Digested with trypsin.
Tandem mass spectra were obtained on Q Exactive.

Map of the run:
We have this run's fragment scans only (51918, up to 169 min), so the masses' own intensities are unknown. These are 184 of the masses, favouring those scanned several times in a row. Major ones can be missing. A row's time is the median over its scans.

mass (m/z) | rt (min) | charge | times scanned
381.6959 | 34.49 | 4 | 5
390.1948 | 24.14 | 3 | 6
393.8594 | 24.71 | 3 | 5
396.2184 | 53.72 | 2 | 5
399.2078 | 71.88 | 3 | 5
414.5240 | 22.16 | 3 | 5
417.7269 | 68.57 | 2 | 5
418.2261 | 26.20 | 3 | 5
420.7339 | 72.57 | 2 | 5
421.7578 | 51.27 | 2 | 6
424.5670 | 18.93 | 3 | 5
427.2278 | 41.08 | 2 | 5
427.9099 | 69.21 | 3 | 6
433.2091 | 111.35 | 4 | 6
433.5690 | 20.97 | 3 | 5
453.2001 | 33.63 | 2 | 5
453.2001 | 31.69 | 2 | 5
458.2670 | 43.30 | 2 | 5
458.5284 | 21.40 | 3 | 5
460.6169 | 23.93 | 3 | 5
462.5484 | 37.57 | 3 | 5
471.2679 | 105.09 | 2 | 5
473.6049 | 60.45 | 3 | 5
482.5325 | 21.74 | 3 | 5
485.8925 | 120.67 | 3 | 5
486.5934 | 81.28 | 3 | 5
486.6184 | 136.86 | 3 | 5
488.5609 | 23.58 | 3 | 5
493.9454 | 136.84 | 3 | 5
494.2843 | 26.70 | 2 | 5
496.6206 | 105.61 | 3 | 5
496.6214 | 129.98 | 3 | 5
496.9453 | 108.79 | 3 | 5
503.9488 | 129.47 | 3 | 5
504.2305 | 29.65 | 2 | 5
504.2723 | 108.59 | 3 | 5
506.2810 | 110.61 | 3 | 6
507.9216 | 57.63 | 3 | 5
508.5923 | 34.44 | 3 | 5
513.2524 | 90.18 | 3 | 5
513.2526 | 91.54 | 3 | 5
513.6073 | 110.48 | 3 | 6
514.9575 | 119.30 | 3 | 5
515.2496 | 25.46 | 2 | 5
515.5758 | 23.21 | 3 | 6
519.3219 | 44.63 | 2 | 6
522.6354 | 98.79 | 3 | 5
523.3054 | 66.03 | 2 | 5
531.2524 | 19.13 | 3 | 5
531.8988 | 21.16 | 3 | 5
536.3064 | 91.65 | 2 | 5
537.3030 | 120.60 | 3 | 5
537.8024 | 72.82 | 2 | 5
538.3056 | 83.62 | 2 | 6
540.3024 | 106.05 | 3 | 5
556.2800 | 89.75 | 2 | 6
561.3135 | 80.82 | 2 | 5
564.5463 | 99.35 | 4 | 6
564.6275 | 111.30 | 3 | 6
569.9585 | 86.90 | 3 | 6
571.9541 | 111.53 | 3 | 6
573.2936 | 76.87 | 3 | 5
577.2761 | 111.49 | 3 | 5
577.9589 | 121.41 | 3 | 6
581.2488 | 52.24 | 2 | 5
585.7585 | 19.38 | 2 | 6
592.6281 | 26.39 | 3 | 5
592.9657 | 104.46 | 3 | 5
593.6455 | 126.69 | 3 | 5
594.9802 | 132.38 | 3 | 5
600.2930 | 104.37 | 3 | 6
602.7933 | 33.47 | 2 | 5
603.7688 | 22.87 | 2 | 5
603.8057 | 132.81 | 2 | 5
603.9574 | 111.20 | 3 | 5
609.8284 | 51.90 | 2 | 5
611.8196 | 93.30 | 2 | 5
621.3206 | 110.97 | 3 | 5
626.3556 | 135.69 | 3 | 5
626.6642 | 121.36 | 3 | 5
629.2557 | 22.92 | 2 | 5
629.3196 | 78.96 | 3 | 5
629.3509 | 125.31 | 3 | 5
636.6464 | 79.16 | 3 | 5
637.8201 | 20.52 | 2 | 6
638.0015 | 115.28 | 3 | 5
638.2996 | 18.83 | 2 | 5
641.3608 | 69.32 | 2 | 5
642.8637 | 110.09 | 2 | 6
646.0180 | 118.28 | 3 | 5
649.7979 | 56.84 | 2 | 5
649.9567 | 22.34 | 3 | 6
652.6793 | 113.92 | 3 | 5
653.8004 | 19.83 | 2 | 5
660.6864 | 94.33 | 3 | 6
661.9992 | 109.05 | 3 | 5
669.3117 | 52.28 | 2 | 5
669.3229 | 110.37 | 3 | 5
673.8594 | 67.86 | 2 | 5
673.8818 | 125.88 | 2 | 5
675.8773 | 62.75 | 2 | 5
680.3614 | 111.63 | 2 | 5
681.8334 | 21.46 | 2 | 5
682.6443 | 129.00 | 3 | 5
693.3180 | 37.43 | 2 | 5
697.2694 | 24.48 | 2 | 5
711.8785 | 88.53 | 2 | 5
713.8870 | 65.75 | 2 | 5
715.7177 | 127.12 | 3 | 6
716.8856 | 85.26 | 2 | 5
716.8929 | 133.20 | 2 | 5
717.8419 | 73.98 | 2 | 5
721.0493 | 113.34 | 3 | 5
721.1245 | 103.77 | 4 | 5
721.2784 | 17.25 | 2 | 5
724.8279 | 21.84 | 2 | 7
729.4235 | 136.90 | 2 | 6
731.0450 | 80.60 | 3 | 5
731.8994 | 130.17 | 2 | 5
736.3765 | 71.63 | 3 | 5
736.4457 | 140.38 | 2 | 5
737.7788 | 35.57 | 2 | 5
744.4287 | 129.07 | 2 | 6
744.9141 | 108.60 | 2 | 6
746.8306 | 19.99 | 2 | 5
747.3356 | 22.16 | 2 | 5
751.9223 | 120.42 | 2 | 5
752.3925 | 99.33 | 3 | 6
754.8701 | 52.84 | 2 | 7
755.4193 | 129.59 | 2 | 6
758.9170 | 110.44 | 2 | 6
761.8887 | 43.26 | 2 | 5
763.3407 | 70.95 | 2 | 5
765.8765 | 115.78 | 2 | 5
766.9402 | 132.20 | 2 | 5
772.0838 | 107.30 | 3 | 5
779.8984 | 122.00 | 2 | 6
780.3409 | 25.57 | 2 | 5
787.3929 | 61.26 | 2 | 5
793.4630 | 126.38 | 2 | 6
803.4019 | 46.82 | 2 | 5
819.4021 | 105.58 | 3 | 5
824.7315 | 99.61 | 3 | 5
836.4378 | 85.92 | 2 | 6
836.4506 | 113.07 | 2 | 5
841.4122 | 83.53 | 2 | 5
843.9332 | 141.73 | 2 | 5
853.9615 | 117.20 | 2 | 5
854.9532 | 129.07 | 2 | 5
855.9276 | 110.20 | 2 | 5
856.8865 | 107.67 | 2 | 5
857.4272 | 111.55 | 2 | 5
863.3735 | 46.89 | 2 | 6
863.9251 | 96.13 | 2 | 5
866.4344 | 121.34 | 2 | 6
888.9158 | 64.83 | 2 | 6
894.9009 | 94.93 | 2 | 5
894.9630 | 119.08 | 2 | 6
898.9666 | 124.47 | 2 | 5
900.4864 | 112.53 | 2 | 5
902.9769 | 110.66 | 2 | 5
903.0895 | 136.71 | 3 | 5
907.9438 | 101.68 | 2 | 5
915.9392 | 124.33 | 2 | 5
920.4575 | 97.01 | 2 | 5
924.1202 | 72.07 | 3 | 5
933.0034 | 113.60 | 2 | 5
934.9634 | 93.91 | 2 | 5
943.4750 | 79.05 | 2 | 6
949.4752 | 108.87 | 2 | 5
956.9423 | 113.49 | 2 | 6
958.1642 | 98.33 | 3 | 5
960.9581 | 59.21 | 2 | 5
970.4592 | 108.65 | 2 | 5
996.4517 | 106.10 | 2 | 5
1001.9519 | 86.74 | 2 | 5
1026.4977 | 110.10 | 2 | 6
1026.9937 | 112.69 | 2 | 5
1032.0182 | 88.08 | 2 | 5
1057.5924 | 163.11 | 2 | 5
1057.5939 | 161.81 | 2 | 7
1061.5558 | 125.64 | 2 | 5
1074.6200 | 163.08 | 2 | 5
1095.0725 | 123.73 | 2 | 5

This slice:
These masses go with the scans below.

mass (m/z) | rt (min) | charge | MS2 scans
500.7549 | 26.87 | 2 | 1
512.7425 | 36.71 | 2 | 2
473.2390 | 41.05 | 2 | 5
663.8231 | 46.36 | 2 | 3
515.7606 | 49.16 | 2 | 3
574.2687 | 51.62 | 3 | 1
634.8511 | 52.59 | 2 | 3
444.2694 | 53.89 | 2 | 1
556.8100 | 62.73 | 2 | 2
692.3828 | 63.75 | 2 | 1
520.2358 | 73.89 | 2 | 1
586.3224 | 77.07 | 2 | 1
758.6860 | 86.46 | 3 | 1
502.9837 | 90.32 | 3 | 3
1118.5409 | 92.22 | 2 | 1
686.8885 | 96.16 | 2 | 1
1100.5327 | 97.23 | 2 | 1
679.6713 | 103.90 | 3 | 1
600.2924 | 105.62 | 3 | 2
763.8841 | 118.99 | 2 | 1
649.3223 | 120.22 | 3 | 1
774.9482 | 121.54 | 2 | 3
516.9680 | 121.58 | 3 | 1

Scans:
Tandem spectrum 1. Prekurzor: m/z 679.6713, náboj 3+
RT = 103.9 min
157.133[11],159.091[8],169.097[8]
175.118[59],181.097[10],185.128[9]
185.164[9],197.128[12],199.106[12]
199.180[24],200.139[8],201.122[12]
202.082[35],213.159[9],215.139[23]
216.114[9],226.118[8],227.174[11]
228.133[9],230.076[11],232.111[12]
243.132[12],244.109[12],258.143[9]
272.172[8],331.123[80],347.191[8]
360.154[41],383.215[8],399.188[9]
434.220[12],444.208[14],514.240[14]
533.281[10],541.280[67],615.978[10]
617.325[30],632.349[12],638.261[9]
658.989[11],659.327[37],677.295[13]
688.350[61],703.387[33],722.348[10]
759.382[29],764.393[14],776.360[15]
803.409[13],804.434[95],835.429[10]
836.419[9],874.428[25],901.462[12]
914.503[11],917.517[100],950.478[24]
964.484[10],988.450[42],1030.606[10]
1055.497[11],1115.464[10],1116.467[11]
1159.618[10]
Sequences that fit:
#1 SLTSLGDIYVNDAFGTAHR (99%)
Fragment annotation:
  175.118 y1
  383.215 y3
  541.280 y5
  688.350 y6
  759.382 y7
  874.428 y8
  988.450 y9
  201.122 b2
  950.478 b9
  258.143 int. SLG

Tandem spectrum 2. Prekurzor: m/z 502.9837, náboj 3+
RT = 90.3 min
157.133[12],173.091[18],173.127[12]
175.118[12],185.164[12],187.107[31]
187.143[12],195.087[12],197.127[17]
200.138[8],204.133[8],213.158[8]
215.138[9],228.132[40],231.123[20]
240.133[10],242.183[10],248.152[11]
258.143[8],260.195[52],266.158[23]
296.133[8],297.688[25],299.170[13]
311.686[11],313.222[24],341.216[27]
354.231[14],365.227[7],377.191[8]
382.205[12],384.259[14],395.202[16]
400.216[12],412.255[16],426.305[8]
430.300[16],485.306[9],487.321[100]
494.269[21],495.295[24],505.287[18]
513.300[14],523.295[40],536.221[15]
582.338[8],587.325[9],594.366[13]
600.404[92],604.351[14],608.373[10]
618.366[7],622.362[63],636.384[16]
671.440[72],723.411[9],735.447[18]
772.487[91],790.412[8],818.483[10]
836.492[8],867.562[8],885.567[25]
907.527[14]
Sequences that fit:
#1 KHGTVVLTALGGILK (99%)
Fragment annotation:
  260.195 y2
  187.143 y3(2+)
  430.300 y4
  487.321 y5
  600.404 y6
  671.440 y7
  772.487 y8
  885.567 y9
  266.158 b2
  523.295 b5
  622.362 b6
  311.686 b6(2+)
  735.447 b7
  836.492 b8
  907.527 b9
  242.183 y2-H2O
  867.562 y9-H2O
  248.152 b2-H2O
  505.287 b5-H2O
  604.351 b6-H2O
  818.483 b8-H2O
  594.366 a6
  173.091 int. TA
  185.164 int. VL-CO
  195.087 int. HG
  197.127 int. LT-H2O
  213.158 int. VL
  215.138 int. LT
  228.132 int. LGG
  240.133 int. GTV-H2O
  258.143 int. GTV
  296.133 int. HGT
  299.170 int. ALGG
  341.216 int. LGGI
  395.202 int. HGTV

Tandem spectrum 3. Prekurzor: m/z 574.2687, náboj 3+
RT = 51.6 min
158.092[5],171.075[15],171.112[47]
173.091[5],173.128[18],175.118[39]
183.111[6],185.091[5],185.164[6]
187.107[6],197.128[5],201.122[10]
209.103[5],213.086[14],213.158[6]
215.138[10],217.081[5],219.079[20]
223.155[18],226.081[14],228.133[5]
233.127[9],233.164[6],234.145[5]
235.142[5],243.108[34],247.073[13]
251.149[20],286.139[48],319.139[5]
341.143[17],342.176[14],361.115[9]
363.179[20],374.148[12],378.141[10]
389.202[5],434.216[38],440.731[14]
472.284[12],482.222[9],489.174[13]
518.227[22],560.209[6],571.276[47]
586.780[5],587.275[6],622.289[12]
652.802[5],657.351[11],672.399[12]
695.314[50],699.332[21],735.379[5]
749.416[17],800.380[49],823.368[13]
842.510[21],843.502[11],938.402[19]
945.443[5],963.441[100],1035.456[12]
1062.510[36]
Sequences that fit:
#1 VADMNQVYTQHAGMR (99%)
Fragment annotation:
  175.118 y1
  363.179 y3
  434.216 y4
  571.276 y5
  699.332 y6
  800.380 y7
  963.441 y8
  482.222 y8(2+)
  1062.510 y9
  652.802 y11(2+)
  171.112 b2
  286.139 b3
  158.092 y1-NH3
  586.780 y10-H2O(2+)
  587.275 y10-NH3(2+)
  209.103 int. HA
  219.079 int. DM-CO
  228.133 int. QV
  243.108 int. NQ
  247.073 int. DM
  342.176 int. NQV
  361.115 int. DMN
  374.148 int. MNQ
  489.174 int. DMNQ

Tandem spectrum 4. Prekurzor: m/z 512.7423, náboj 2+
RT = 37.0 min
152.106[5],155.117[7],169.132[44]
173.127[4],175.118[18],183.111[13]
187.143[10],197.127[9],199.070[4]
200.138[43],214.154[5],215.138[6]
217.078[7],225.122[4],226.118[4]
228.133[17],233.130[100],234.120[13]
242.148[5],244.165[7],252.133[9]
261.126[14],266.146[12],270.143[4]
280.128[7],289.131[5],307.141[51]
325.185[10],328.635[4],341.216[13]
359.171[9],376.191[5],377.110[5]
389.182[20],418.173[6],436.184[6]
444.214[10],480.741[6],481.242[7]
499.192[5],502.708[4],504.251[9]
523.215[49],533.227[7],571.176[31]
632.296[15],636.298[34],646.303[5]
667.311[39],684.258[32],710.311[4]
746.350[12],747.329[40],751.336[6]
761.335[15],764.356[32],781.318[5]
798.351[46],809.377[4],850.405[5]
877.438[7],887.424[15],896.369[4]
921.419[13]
Sequences that fit:
#1 SSVC[+57.0215]DIPPK and a sodium ion in place of a proton (+21.982 Da), position not fixed by the fragments (40%)
Fragment annotation:
  244.165 y2
  341.216 y3
  751.336 y6
  850.405 y7
  571.176 b5
  684.258 b6
  781.318 b7

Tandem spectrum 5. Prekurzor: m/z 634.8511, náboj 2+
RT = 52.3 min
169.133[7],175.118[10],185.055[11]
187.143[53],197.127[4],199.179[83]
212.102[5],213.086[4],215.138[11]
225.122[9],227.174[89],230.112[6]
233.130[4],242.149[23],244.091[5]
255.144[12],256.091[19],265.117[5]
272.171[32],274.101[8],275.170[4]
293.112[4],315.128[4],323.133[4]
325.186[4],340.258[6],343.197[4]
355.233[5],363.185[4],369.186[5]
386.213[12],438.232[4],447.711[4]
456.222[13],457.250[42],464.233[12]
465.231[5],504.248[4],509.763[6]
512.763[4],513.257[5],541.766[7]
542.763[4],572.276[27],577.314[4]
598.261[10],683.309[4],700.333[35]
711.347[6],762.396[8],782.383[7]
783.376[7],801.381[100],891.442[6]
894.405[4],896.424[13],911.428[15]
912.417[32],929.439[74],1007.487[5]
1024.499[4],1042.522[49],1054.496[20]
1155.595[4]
Sequences that fit:
#1 ILLQTQDANPR (99%)
Fragment annotation:
  175.118 y1
  272.171 y2
  386.213 y3
  457.250 y4
  572.276 y5
  700.333 y6
  801.381 y7
  929.439 y8
  1042.522 y9
  227.174 b2
  340.258 b3
  255.144 y2-NH3
  369.186 y3-NH3
  683.309 y6-NH3
  783.376 y7-H2O
  911.428 y8-H2O
  912.417 y8-NH3
  456.222 y8-H2O(2+)
  512.763 y9-H2O(2+)
  513.257 y9-NH3(2+)
  199.179 a2
  212.102 int. NP
  230.112 int. QT
  242.149 int. LQ
  244.091 int. QD
  315.128 int. QDA
  325.186 int. LQT-H2O
  343.197 int. LQT
  355.233 int. LLQ

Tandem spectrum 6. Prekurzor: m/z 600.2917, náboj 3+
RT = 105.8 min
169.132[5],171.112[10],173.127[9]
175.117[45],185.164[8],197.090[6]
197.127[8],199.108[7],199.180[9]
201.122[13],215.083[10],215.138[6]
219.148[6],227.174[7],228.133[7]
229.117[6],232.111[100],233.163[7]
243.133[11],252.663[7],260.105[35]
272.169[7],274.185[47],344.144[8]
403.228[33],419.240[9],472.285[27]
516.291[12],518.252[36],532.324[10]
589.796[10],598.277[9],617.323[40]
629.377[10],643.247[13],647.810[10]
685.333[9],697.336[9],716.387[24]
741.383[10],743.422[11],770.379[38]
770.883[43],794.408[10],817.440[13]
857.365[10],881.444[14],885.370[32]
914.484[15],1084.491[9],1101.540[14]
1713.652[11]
Sequences that fit:
#1 C[+57.0215]VFVDLEPTVVDEVR with a sodium ion in place of a proton (+21.982 Da) (unlocalised) (90%)
Fragment annotation:
  175.117 y1
  274.185 y2
  403.228 y3
  518.252 y4
  617.323 y5
  716.387 y6
  817.440 y7
  914.484 y8
  589.796 y10(2+)
  770.379 y13(2+)
  260.105 b2
  885.370 b7
  232.111 a2
  171.112 int. PT-CO
  173.127 int. TV-CO
  199.108 int. PT
  201.122 int. TV
  229.117 int. DL
  344.144 int. VDE
  770.883 y13(2+) M+1

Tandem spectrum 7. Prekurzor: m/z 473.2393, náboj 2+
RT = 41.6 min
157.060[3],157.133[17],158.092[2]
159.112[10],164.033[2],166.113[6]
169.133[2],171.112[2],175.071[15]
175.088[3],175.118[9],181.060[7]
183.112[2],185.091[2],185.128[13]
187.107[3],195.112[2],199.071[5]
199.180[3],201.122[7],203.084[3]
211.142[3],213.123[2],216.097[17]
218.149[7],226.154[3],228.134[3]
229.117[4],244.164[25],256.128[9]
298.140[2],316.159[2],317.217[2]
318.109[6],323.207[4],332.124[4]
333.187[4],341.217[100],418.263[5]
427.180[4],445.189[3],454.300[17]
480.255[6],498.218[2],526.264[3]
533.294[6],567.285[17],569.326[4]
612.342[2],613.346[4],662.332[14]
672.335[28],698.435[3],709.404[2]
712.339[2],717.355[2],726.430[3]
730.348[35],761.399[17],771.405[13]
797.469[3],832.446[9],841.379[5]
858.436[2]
Sequences that fit:
#1 SSVCDIPPK (99%)
Fragment annotation:
  244.164 y2
  341.217 y3
  454.300 y4
  569.326 y5
  672.335 y6
  771.405 y7
  858.436 y8
  175.071 b2
  226.154 y2-H2O
  323.207 y3-H2O
  157.060 b2-H2O
  256.128 b3-H2O
  159.112 int. SV-CO
  175.088 int. VC-CO
  187.107 int. SV
  195.112 int. PP
  201.122 int. DI-CO
  203.084 int. VC
  211.142 int. IP
  229.117 int. DI
  318.109 int. VCD
  332.124 int. CDI

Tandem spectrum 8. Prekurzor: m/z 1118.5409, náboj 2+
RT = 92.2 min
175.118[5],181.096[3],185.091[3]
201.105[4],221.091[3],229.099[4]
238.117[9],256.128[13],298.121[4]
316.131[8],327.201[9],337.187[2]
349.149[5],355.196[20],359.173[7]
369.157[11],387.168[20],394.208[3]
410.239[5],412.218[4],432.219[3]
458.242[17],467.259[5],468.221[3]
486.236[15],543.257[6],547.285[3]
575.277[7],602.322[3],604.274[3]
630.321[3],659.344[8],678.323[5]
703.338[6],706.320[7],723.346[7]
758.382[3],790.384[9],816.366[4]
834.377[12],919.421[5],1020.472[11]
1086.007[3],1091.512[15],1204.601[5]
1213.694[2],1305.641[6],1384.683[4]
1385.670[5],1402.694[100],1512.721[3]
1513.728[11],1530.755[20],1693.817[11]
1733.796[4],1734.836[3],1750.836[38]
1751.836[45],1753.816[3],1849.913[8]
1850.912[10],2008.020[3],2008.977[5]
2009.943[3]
Sequences that fit:
#1 MPSAVGYQPTLATEMGGLQER (99%)
Fragment annotation:
  175.118 y1
  432.219 y3
  602.322 y5
  659.344 y6
  790.384 y7
  919.421 y8
  1020.472 y9
  1091.512 y10
  1204.601 y11
  1305.641 y12
  1402.694 y13
  1530.755 y14
  1693.817 y15
  1750.836 y16
  1849.913 y17
  229.099 b2
  316.131 b3
  387.168 b4
  486.236 b5
  543.257 b6
  706.320 b7
  834.377 b8
  1384.683 y13-H2O
  1385.670 y13-NH3
  1513.728 y14-NH3
  1733.796 y16-NH3
  298.121 b3-H2O
  369.157 b4-H2O
  468.221 b5-H2O
  816.366 b8-H2O
  201.105 a2
  359.173 a4
  458.242 a5
  678.323 a7
  185.091 int. PS
  221.091 int. GY
  238.117 int. PSA-H2O
  256.128 int. PSA
  349.149 int. GYQ
  355.196 int. PSAV
  412.218 int. PSAVG
  575.277 int. PSAVGY
  1751.836 y16 M+1
  1850.912 y17 M+1

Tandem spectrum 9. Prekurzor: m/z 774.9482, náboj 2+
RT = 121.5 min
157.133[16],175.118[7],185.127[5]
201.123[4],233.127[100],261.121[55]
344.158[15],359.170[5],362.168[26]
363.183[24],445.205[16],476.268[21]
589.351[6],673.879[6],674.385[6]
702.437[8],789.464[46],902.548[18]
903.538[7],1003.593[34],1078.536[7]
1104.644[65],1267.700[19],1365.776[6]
Sequences that fit:
#1 LAPYTTISLILTDK (99%)
Fragment annotation:
  363.183 y3
  476.268 y4
  589.351 y5
  702.437 y6
  789.464 y7
  902.548 y8
  1003.593 y9
  1104.644 y10
  1267.700 y11
  185.127 b2
  673.879 y12-H2O(2+)
  157.133 a2
  201.123 int. IS
  233.127 int. PY-CO
  261.121 int. PY
  344.158 int. PYT-H2O
  362.168 int. PYT
  674.385 y12-H2O(2+) M+1

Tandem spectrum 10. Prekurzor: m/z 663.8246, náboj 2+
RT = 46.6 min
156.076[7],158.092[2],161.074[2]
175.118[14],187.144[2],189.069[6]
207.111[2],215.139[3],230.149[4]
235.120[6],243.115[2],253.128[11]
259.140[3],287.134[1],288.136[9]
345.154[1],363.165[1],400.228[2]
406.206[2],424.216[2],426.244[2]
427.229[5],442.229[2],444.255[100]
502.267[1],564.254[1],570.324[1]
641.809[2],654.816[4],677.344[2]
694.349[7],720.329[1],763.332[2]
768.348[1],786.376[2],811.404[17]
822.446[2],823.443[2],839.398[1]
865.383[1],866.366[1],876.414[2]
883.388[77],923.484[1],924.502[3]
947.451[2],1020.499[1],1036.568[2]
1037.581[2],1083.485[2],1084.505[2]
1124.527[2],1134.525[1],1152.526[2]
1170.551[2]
Sequences that fit:
#1 FSQALAQDPATR + a sodium ion in place of a proton (+21.982 Da) (site open) (40%)
Fragment annotation:
  175.118 y1
  444.255 y4
  363.165 b3
  883.388 b8
  1152.526 b11
  158.092 y1-NH3
  259.140 y2-NH3
  426.244 y4-H2O
  427.229 y4-NH3
  763.332 y7-NH3
  876.414 y8-NH3
  947.451 y9-NH3
  345.154 b3-H2O
  865.383 b8-H2O
  866.366 b8-NH3
  1134.525 b11-H2O
  207.111 a2
  1124.527 a11
  654.816 parent-H2O(2+)
  287.134 int. SQA

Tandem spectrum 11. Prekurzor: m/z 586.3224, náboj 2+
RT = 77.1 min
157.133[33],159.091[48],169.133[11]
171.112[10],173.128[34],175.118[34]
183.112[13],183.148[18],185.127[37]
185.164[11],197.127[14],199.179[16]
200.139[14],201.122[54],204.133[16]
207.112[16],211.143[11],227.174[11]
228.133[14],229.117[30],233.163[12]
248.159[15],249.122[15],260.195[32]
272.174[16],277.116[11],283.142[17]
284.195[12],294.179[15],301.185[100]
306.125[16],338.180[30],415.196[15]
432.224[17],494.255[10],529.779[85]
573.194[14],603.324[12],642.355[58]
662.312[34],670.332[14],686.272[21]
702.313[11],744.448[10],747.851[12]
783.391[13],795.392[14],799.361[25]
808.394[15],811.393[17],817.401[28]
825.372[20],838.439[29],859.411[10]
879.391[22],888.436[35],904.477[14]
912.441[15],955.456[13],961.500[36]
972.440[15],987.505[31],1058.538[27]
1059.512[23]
Sequences that fit:
#1 LAVAFGTEITK, carrying a sodium ion in place of a proton (+21.982 Da) at an undetermined site (90%)
Fragment annotation:
  248.159 y2
  670.332 y6
  817.401 y7
  888.436 y8
  987.505 y9
  494.255 y9(2+)
  1058.538 y10
  529.779 y10(2+)
  185.127 b2
  284.195 b3
  811.393 b8
  642.355 b7-H2O
  157.133 a2
  783.391 a8

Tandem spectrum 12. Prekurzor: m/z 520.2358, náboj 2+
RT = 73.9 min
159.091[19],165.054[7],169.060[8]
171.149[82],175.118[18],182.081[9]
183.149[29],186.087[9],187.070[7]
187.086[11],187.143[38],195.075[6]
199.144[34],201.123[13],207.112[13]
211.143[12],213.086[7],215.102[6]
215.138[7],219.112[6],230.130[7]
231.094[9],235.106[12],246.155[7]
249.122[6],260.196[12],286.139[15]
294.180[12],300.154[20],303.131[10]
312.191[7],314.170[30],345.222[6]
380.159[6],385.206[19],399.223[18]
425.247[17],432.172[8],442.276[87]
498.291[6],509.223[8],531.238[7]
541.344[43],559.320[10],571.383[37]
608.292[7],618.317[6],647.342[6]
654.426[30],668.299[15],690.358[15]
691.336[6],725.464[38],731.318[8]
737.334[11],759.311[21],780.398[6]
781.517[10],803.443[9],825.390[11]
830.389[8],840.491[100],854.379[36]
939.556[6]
Sequences that fit:
#1 GQWHVEVY, carrying a sodium ion in place of a proton (+21.982 Da) at an undetermined site (40%)
Fragment annotation:
  182.081 y1
  432.172 y3
  531.238 y4
  668.299 y5
  854.379 y6
  186.087 b2
  509.223 b4
  608.292 b5
  759.311 b6
  380.159 b6(2+)
  169.060 b2-NH3
  731.318 a6
  159.091 immonium W

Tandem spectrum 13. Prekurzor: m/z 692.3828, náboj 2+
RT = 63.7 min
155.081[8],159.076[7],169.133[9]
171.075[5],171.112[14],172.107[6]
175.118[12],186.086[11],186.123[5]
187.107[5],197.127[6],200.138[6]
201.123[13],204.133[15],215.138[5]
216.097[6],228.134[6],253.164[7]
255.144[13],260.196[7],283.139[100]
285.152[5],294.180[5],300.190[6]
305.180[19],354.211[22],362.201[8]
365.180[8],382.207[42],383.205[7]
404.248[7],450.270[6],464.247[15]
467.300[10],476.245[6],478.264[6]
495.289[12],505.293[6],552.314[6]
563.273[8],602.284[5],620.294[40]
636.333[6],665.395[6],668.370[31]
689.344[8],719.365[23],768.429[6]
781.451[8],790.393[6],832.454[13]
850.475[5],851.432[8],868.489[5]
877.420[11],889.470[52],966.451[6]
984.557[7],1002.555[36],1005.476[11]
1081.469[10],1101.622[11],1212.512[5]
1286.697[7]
Sequences that fit:
#1 PGQVLGLVGSNGTGK (99%)
Fragment annotation:
  204.133 y2
  305.180 y3
  362.201 y4
  476.245 y5
  563.273 y6
  620.294 y7
  719.365 y8
  832.454 y9
  889.470 y10
  1002.555 y11
  1101.622 y12
  1286.697 y14
  155.081 b2
  283.139 b3
  382.207 b4
  495.289 b5
  552.314 b6
  665.395 b7
  186.123 y2-H2O
  187.107 y2-NH3
  602.284 y7-H2O
  365.180 b4-NH3
  478.264 b5-NH3
  255.144 a3
  354.211 a4
  159.076 int. GT
  171.112 int. LG
  186.086 int. GQ
  200.138 int. QV-CO
  216.097 int. GTG
  228.134 int. QV
  285.152 int. GQV

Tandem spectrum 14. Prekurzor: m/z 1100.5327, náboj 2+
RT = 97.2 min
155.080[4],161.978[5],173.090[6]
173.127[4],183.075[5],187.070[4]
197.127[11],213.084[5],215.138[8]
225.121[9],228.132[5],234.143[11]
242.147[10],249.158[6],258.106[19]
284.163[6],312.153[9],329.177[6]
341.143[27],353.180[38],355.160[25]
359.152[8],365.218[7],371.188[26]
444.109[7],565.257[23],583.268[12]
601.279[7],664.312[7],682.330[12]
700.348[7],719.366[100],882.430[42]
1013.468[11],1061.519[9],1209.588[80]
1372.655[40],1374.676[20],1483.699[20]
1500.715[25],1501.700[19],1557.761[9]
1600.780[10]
Sequences that fit:
#1 ELQETVQYPVMYPEQFAK (99%)
Fragment annotation:
  365.218 y3
  719.366 y6
  882.430 y7
  1013.468 y8
  1209.588 y10
  1372.655 y11
  1500.715 y12
  371.188 b3
  601.279 b5
  700.348 b6
  1483.699 y12-NH3
  225.121 b2-H2O
  353.180 b3-H2O
  583.268 b5-H2O
  682.330 b6-H2O
  215.138 a2
  197.127 int. PV
  228.132 int. VQ
  242.147 int. LQ
  258.106 int. QE
  329.177 int. TVQ
  341.143 int. QET-H2O
  355.160 int. PEQ
  359.152 int. QET

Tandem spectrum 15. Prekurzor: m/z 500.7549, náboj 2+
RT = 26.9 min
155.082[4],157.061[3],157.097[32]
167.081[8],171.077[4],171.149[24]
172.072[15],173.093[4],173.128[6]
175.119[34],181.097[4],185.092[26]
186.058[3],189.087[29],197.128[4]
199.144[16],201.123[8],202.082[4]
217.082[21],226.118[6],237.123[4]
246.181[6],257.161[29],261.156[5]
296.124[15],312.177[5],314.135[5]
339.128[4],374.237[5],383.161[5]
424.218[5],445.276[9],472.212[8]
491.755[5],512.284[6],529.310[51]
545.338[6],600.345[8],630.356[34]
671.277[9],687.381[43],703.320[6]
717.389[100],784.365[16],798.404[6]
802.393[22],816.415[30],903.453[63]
Sequences that fit:
#1 PSESAPGTVR (90%)
Fragment annotation:
  175.119 y1
  529.310 y5
  600.345 y6
  687.381 y7
  816.415 y8
  903.453 y9
  185.092 b2
  314.135 b3
  257.161 y2-NH3
  512.284 y5-NH3
  798.404 y8-H2O
  167.081 b2-H2O
  296.124 b3-H2O
  383.161 b4-H2O
  157.097 a2
  491.755 parent-H2O(2+)
  155.082 int. PG
  173.128 int. TV-CO
  189.087 int. SE-CO
  201.123 int. TV
  217.082 int. SE
  226.118 int. APG

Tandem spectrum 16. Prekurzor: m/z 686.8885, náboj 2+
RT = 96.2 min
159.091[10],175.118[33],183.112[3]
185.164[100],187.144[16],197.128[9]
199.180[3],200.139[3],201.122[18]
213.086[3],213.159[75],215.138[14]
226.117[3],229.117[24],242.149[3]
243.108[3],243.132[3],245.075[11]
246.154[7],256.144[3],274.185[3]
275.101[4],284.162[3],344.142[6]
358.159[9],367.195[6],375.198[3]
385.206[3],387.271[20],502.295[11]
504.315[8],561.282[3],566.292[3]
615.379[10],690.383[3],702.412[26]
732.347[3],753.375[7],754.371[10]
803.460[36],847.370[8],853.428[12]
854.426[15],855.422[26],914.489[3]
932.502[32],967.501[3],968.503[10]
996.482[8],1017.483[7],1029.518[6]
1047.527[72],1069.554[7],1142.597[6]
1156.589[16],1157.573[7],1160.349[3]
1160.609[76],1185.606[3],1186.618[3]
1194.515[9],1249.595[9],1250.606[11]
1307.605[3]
Sequences that fit:
#1 LVIDETSLDLVR (99%)
Fragment annotation:
  175.118 y1
  274.185 y2
  387.271 y3
  502.295 y4
  615.379 y5
  702.412 y6
  803.460 y7
  932.502 y8
  1047.527 y9
  1160.609 y10
  213.159 b2
  914.489 y8-H2O
  1029.518 y9-H2O
  1142.597 y10-H2O
  185.164 a2
  183.112 int. SL-H2O
  201.122 int. SL
  229.117 int. ID
  245.075 int. DE
  358.159 int. IDE

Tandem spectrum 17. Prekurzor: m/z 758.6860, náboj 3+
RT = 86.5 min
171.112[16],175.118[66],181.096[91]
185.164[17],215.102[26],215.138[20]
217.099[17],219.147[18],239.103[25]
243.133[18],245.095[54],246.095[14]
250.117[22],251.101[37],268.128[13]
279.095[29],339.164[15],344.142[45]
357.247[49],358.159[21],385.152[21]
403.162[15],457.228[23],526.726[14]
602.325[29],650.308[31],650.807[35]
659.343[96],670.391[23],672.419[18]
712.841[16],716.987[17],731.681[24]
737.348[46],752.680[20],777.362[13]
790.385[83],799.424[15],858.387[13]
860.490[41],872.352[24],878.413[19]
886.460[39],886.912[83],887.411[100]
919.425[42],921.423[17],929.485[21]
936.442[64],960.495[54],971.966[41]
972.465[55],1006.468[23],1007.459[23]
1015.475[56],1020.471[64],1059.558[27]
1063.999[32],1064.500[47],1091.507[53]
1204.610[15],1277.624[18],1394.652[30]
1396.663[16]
Sequences that fit: none found

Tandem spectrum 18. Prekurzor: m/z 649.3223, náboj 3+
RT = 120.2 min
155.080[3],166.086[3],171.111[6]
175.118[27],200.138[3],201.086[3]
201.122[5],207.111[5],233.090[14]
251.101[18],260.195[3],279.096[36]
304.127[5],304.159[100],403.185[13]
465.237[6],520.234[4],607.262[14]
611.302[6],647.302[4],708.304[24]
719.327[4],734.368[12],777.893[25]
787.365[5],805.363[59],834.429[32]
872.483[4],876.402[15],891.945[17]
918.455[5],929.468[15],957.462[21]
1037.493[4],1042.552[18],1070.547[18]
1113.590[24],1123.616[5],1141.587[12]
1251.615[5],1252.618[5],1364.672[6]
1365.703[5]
Sequences that fit: not identified

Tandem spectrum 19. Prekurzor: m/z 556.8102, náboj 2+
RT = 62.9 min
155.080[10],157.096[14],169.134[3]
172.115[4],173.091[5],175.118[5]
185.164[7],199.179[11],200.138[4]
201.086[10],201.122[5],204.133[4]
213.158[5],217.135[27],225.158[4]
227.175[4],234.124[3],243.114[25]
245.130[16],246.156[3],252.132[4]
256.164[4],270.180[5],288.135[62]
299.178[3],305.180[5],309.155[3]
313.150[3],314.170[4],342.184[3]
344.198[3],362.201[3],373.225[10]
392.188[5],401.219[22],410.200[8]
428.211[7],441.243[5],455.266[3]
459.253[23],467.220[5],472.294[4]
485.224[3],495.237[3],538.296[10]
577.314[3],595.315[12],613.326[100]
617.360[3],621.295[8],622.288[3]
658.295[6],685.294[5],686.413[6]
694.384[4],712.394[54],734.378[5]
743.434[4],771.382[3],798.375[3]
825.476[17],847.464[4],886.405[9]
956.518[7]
Sequences that fit:
#1 GVMLVGPPGTGK (99%)
Fragment annotation:
  204.133 y2
  305.180 y3
  362.201 y4
  459.253 y5
  613.326 y7
  712.394 y8
  825.476 y9
  956.518 y10
  157.096 b2
  288.135 b3
  401.219 b4
  441.243 y5-H2O
  538.296 y6-H2O
  595.315 y7-H2O
  694.384 y8-H2O
  373.225 a4
  155.080 int. GP
  185.164 int. LV-CO
  213.158 int. LV
  217.135 int. ML-CO
  245.130 int. ML
  252.132 int. GPP
  270.180 int. LVG
  309.155 int. GPPG
  313.150 int. PGTG
  344.198 int. VML
  410.200 int. PPGTG

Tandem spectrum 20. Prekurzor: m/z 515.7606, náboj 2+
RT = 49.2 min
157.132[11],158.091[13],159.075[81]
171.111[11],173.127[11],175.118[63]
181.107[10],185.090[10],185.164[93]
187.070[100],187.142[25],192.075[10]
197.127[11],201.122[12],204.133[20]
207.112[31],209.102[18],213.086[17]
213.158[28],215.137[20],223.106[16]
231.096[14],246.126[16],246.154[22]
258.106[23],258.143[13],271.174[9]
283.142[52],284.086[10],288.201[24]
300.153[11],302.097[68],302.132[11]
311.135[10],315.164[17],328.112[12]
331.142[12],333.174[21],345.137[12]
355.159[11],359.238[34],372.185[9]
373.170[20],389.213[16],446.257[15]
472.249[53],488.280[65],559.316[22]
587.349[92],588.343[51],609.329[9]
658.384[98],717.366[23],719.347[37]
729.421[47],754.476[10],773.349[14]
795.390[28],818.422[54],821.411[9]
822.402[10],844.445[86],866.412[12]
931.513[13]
Sequences that fit:
#1 GEDAAVEALR (99%)
Fragment annotation:
  175.118 y1
  288.201 y2
  359.238 y3
  488.280 y4
  587.349 y5
  658.384 y6
  729.421 y7
  844.445 y8
  187.070 b2
  302.097 b3
  158.091 y1-NH3
  271.174 y2-NH3
  284.086 b3-H2O
  159.075 a2
  171.111 int. AV
  258.106 int. DAA
  300.153 int. AVE

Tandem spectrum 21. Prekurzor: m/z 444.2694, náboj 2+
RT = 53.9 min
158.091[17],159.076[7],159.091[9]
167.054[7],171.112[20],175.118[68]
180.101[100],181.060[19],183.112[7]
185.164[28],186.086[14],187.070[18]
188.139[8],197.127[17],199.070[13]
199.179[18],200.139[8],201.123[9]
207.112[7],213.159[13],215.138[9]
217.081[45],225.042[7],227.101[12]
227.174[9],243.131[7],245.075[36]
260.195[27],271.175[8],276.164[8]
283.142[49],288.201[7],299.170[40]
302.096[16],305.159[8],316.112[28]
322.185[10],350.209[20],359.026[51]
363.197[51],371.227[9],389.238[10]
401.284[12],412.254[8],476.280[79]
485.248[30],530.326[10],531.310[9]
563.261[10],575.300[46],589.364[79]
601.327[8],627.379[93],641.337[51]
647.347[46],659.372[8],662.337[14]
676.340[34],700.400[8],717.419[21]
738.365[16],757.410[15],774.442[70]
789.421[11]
Sequences that fit:
#1 LGQLLSTR (99%)
Fragment annotation:
  175.118 y1
  276.164 y2
  363.197 y3
  476.280 y4
  589.364 y5
  717.419 y6
  774.442 y7
  171.112 b2
  299.170 b3
  412.254 b4
  158.091 y1-NH3
  700.400 y6-NH3
  350.209 y6-H2O(2+)
  757.410 y7-NH3
  271.175 a3

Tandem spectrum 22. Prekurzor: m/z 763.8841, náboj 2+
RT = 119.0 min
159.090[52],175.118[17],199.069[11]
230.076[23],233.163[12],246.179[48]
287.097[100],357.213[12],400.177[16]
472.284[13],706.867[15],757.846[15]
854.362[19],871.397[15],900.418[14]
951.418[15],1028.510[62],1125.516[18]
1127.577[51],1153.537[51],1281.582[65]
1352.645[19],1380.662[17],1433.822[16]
Sequences that fit:
#1 DNGLVGFELWQVK + a sodium ion in place of a proton (+21.982 Da) (site open) (90%)
Fragment annotation:
  246.179 y2
  1028.510 y8
  1127.577 y9
  230.076 b2
  287.097 b3
  400.177 b4
  854.362 b8
  1153.537 b10
  1281.582 b11
  1380.662 b12
  357.213 y3-NH3
  1352.645 a12
  159.090 immonium W

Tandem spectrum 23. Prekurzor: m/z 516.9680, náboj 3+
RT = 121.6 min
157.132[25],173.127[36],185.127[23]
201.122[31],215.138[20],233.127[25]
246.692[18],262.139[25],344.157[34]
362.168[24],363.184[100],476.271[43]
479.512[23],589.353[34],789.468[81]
The same neutral mass as scan 9, in a different charge state and at about the same time. The peaks in common include that scan's b2, y3, y4, y5 and y7.
Sequences that fit:
#1 LAPYTTISLILTDK (90%)
Fragment annotation:
  262.139 y2
  363.184 y3
  476.271 y4
  589.353 y5
  789.468 y7
  185.127 b2
  157.132 a2
  173.127 int. IS-CO
  201.122 int. IS
  215.138 int. TI
  344.157 int. PYT-H2O
  362.168 int. PYT

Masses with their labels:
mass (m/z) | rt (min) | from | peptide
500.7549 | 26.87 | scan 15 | PSESAPGTVR
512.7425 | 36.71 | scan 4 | SSVC[+57.0215]DIPPK, carrying a sodium ion in place of a proton (+21.982 Da) at an undetermined site (only a guess)
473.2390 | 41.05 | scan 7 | SSVCDIPPK
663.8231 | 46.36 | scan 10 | FSQALAQDPATR with a sodium ion in place of a proton (+21.982 Da); the site is not settled (only a guess)
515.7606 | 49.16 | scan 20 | GEDAAVEALR
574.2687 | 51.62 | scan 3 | VADMNQVYTQHAGMR
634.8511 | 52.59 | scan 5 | ILLQTQDANPR
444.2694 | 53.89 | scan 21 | LGQLLSTR
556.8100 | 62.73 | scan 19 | GVMLVGPPGTGK
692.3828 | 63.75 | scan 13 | PGQVLGLVGSNGTGK
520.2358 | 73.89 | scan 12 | GQWHVEVY with a sodium ion in place of a proton (+21.982 Da); the site is not settled (only a guess)
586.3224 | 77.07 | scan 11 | LAVAFGTEITK and a sodium ion in place of a proton (+21.982 Da), position not fixed by the fragments
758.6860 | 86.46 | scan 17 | not assigned
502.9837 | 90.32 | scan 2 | KHGTVVLTALGGILK
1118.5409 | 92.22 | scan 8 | MPSAVGYQPTLATEMGGLQER
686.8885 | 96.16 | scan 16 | LVIDETSLDLVR
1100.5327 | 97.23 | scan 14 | ELQETVQYPVMYPEQFAK
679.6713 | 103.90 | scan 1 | SLTSLGDIYVNDAFGTAHR
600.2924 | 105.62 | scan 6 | C[+57.0215]VFVDLEPTVVDEVR plus a sodium ion in place of a proton (+21.982 Da), site not determined
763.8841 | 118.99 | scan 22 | DNGLVGFELWQVK with a sodium ion in place of a proton (+21.982 Da); the site is not settled
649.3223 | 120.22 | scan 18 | not assigned
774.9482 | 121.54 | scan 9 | LAPYTTISLILTDK
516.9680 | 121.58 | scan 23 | LAPYTTISLILTDK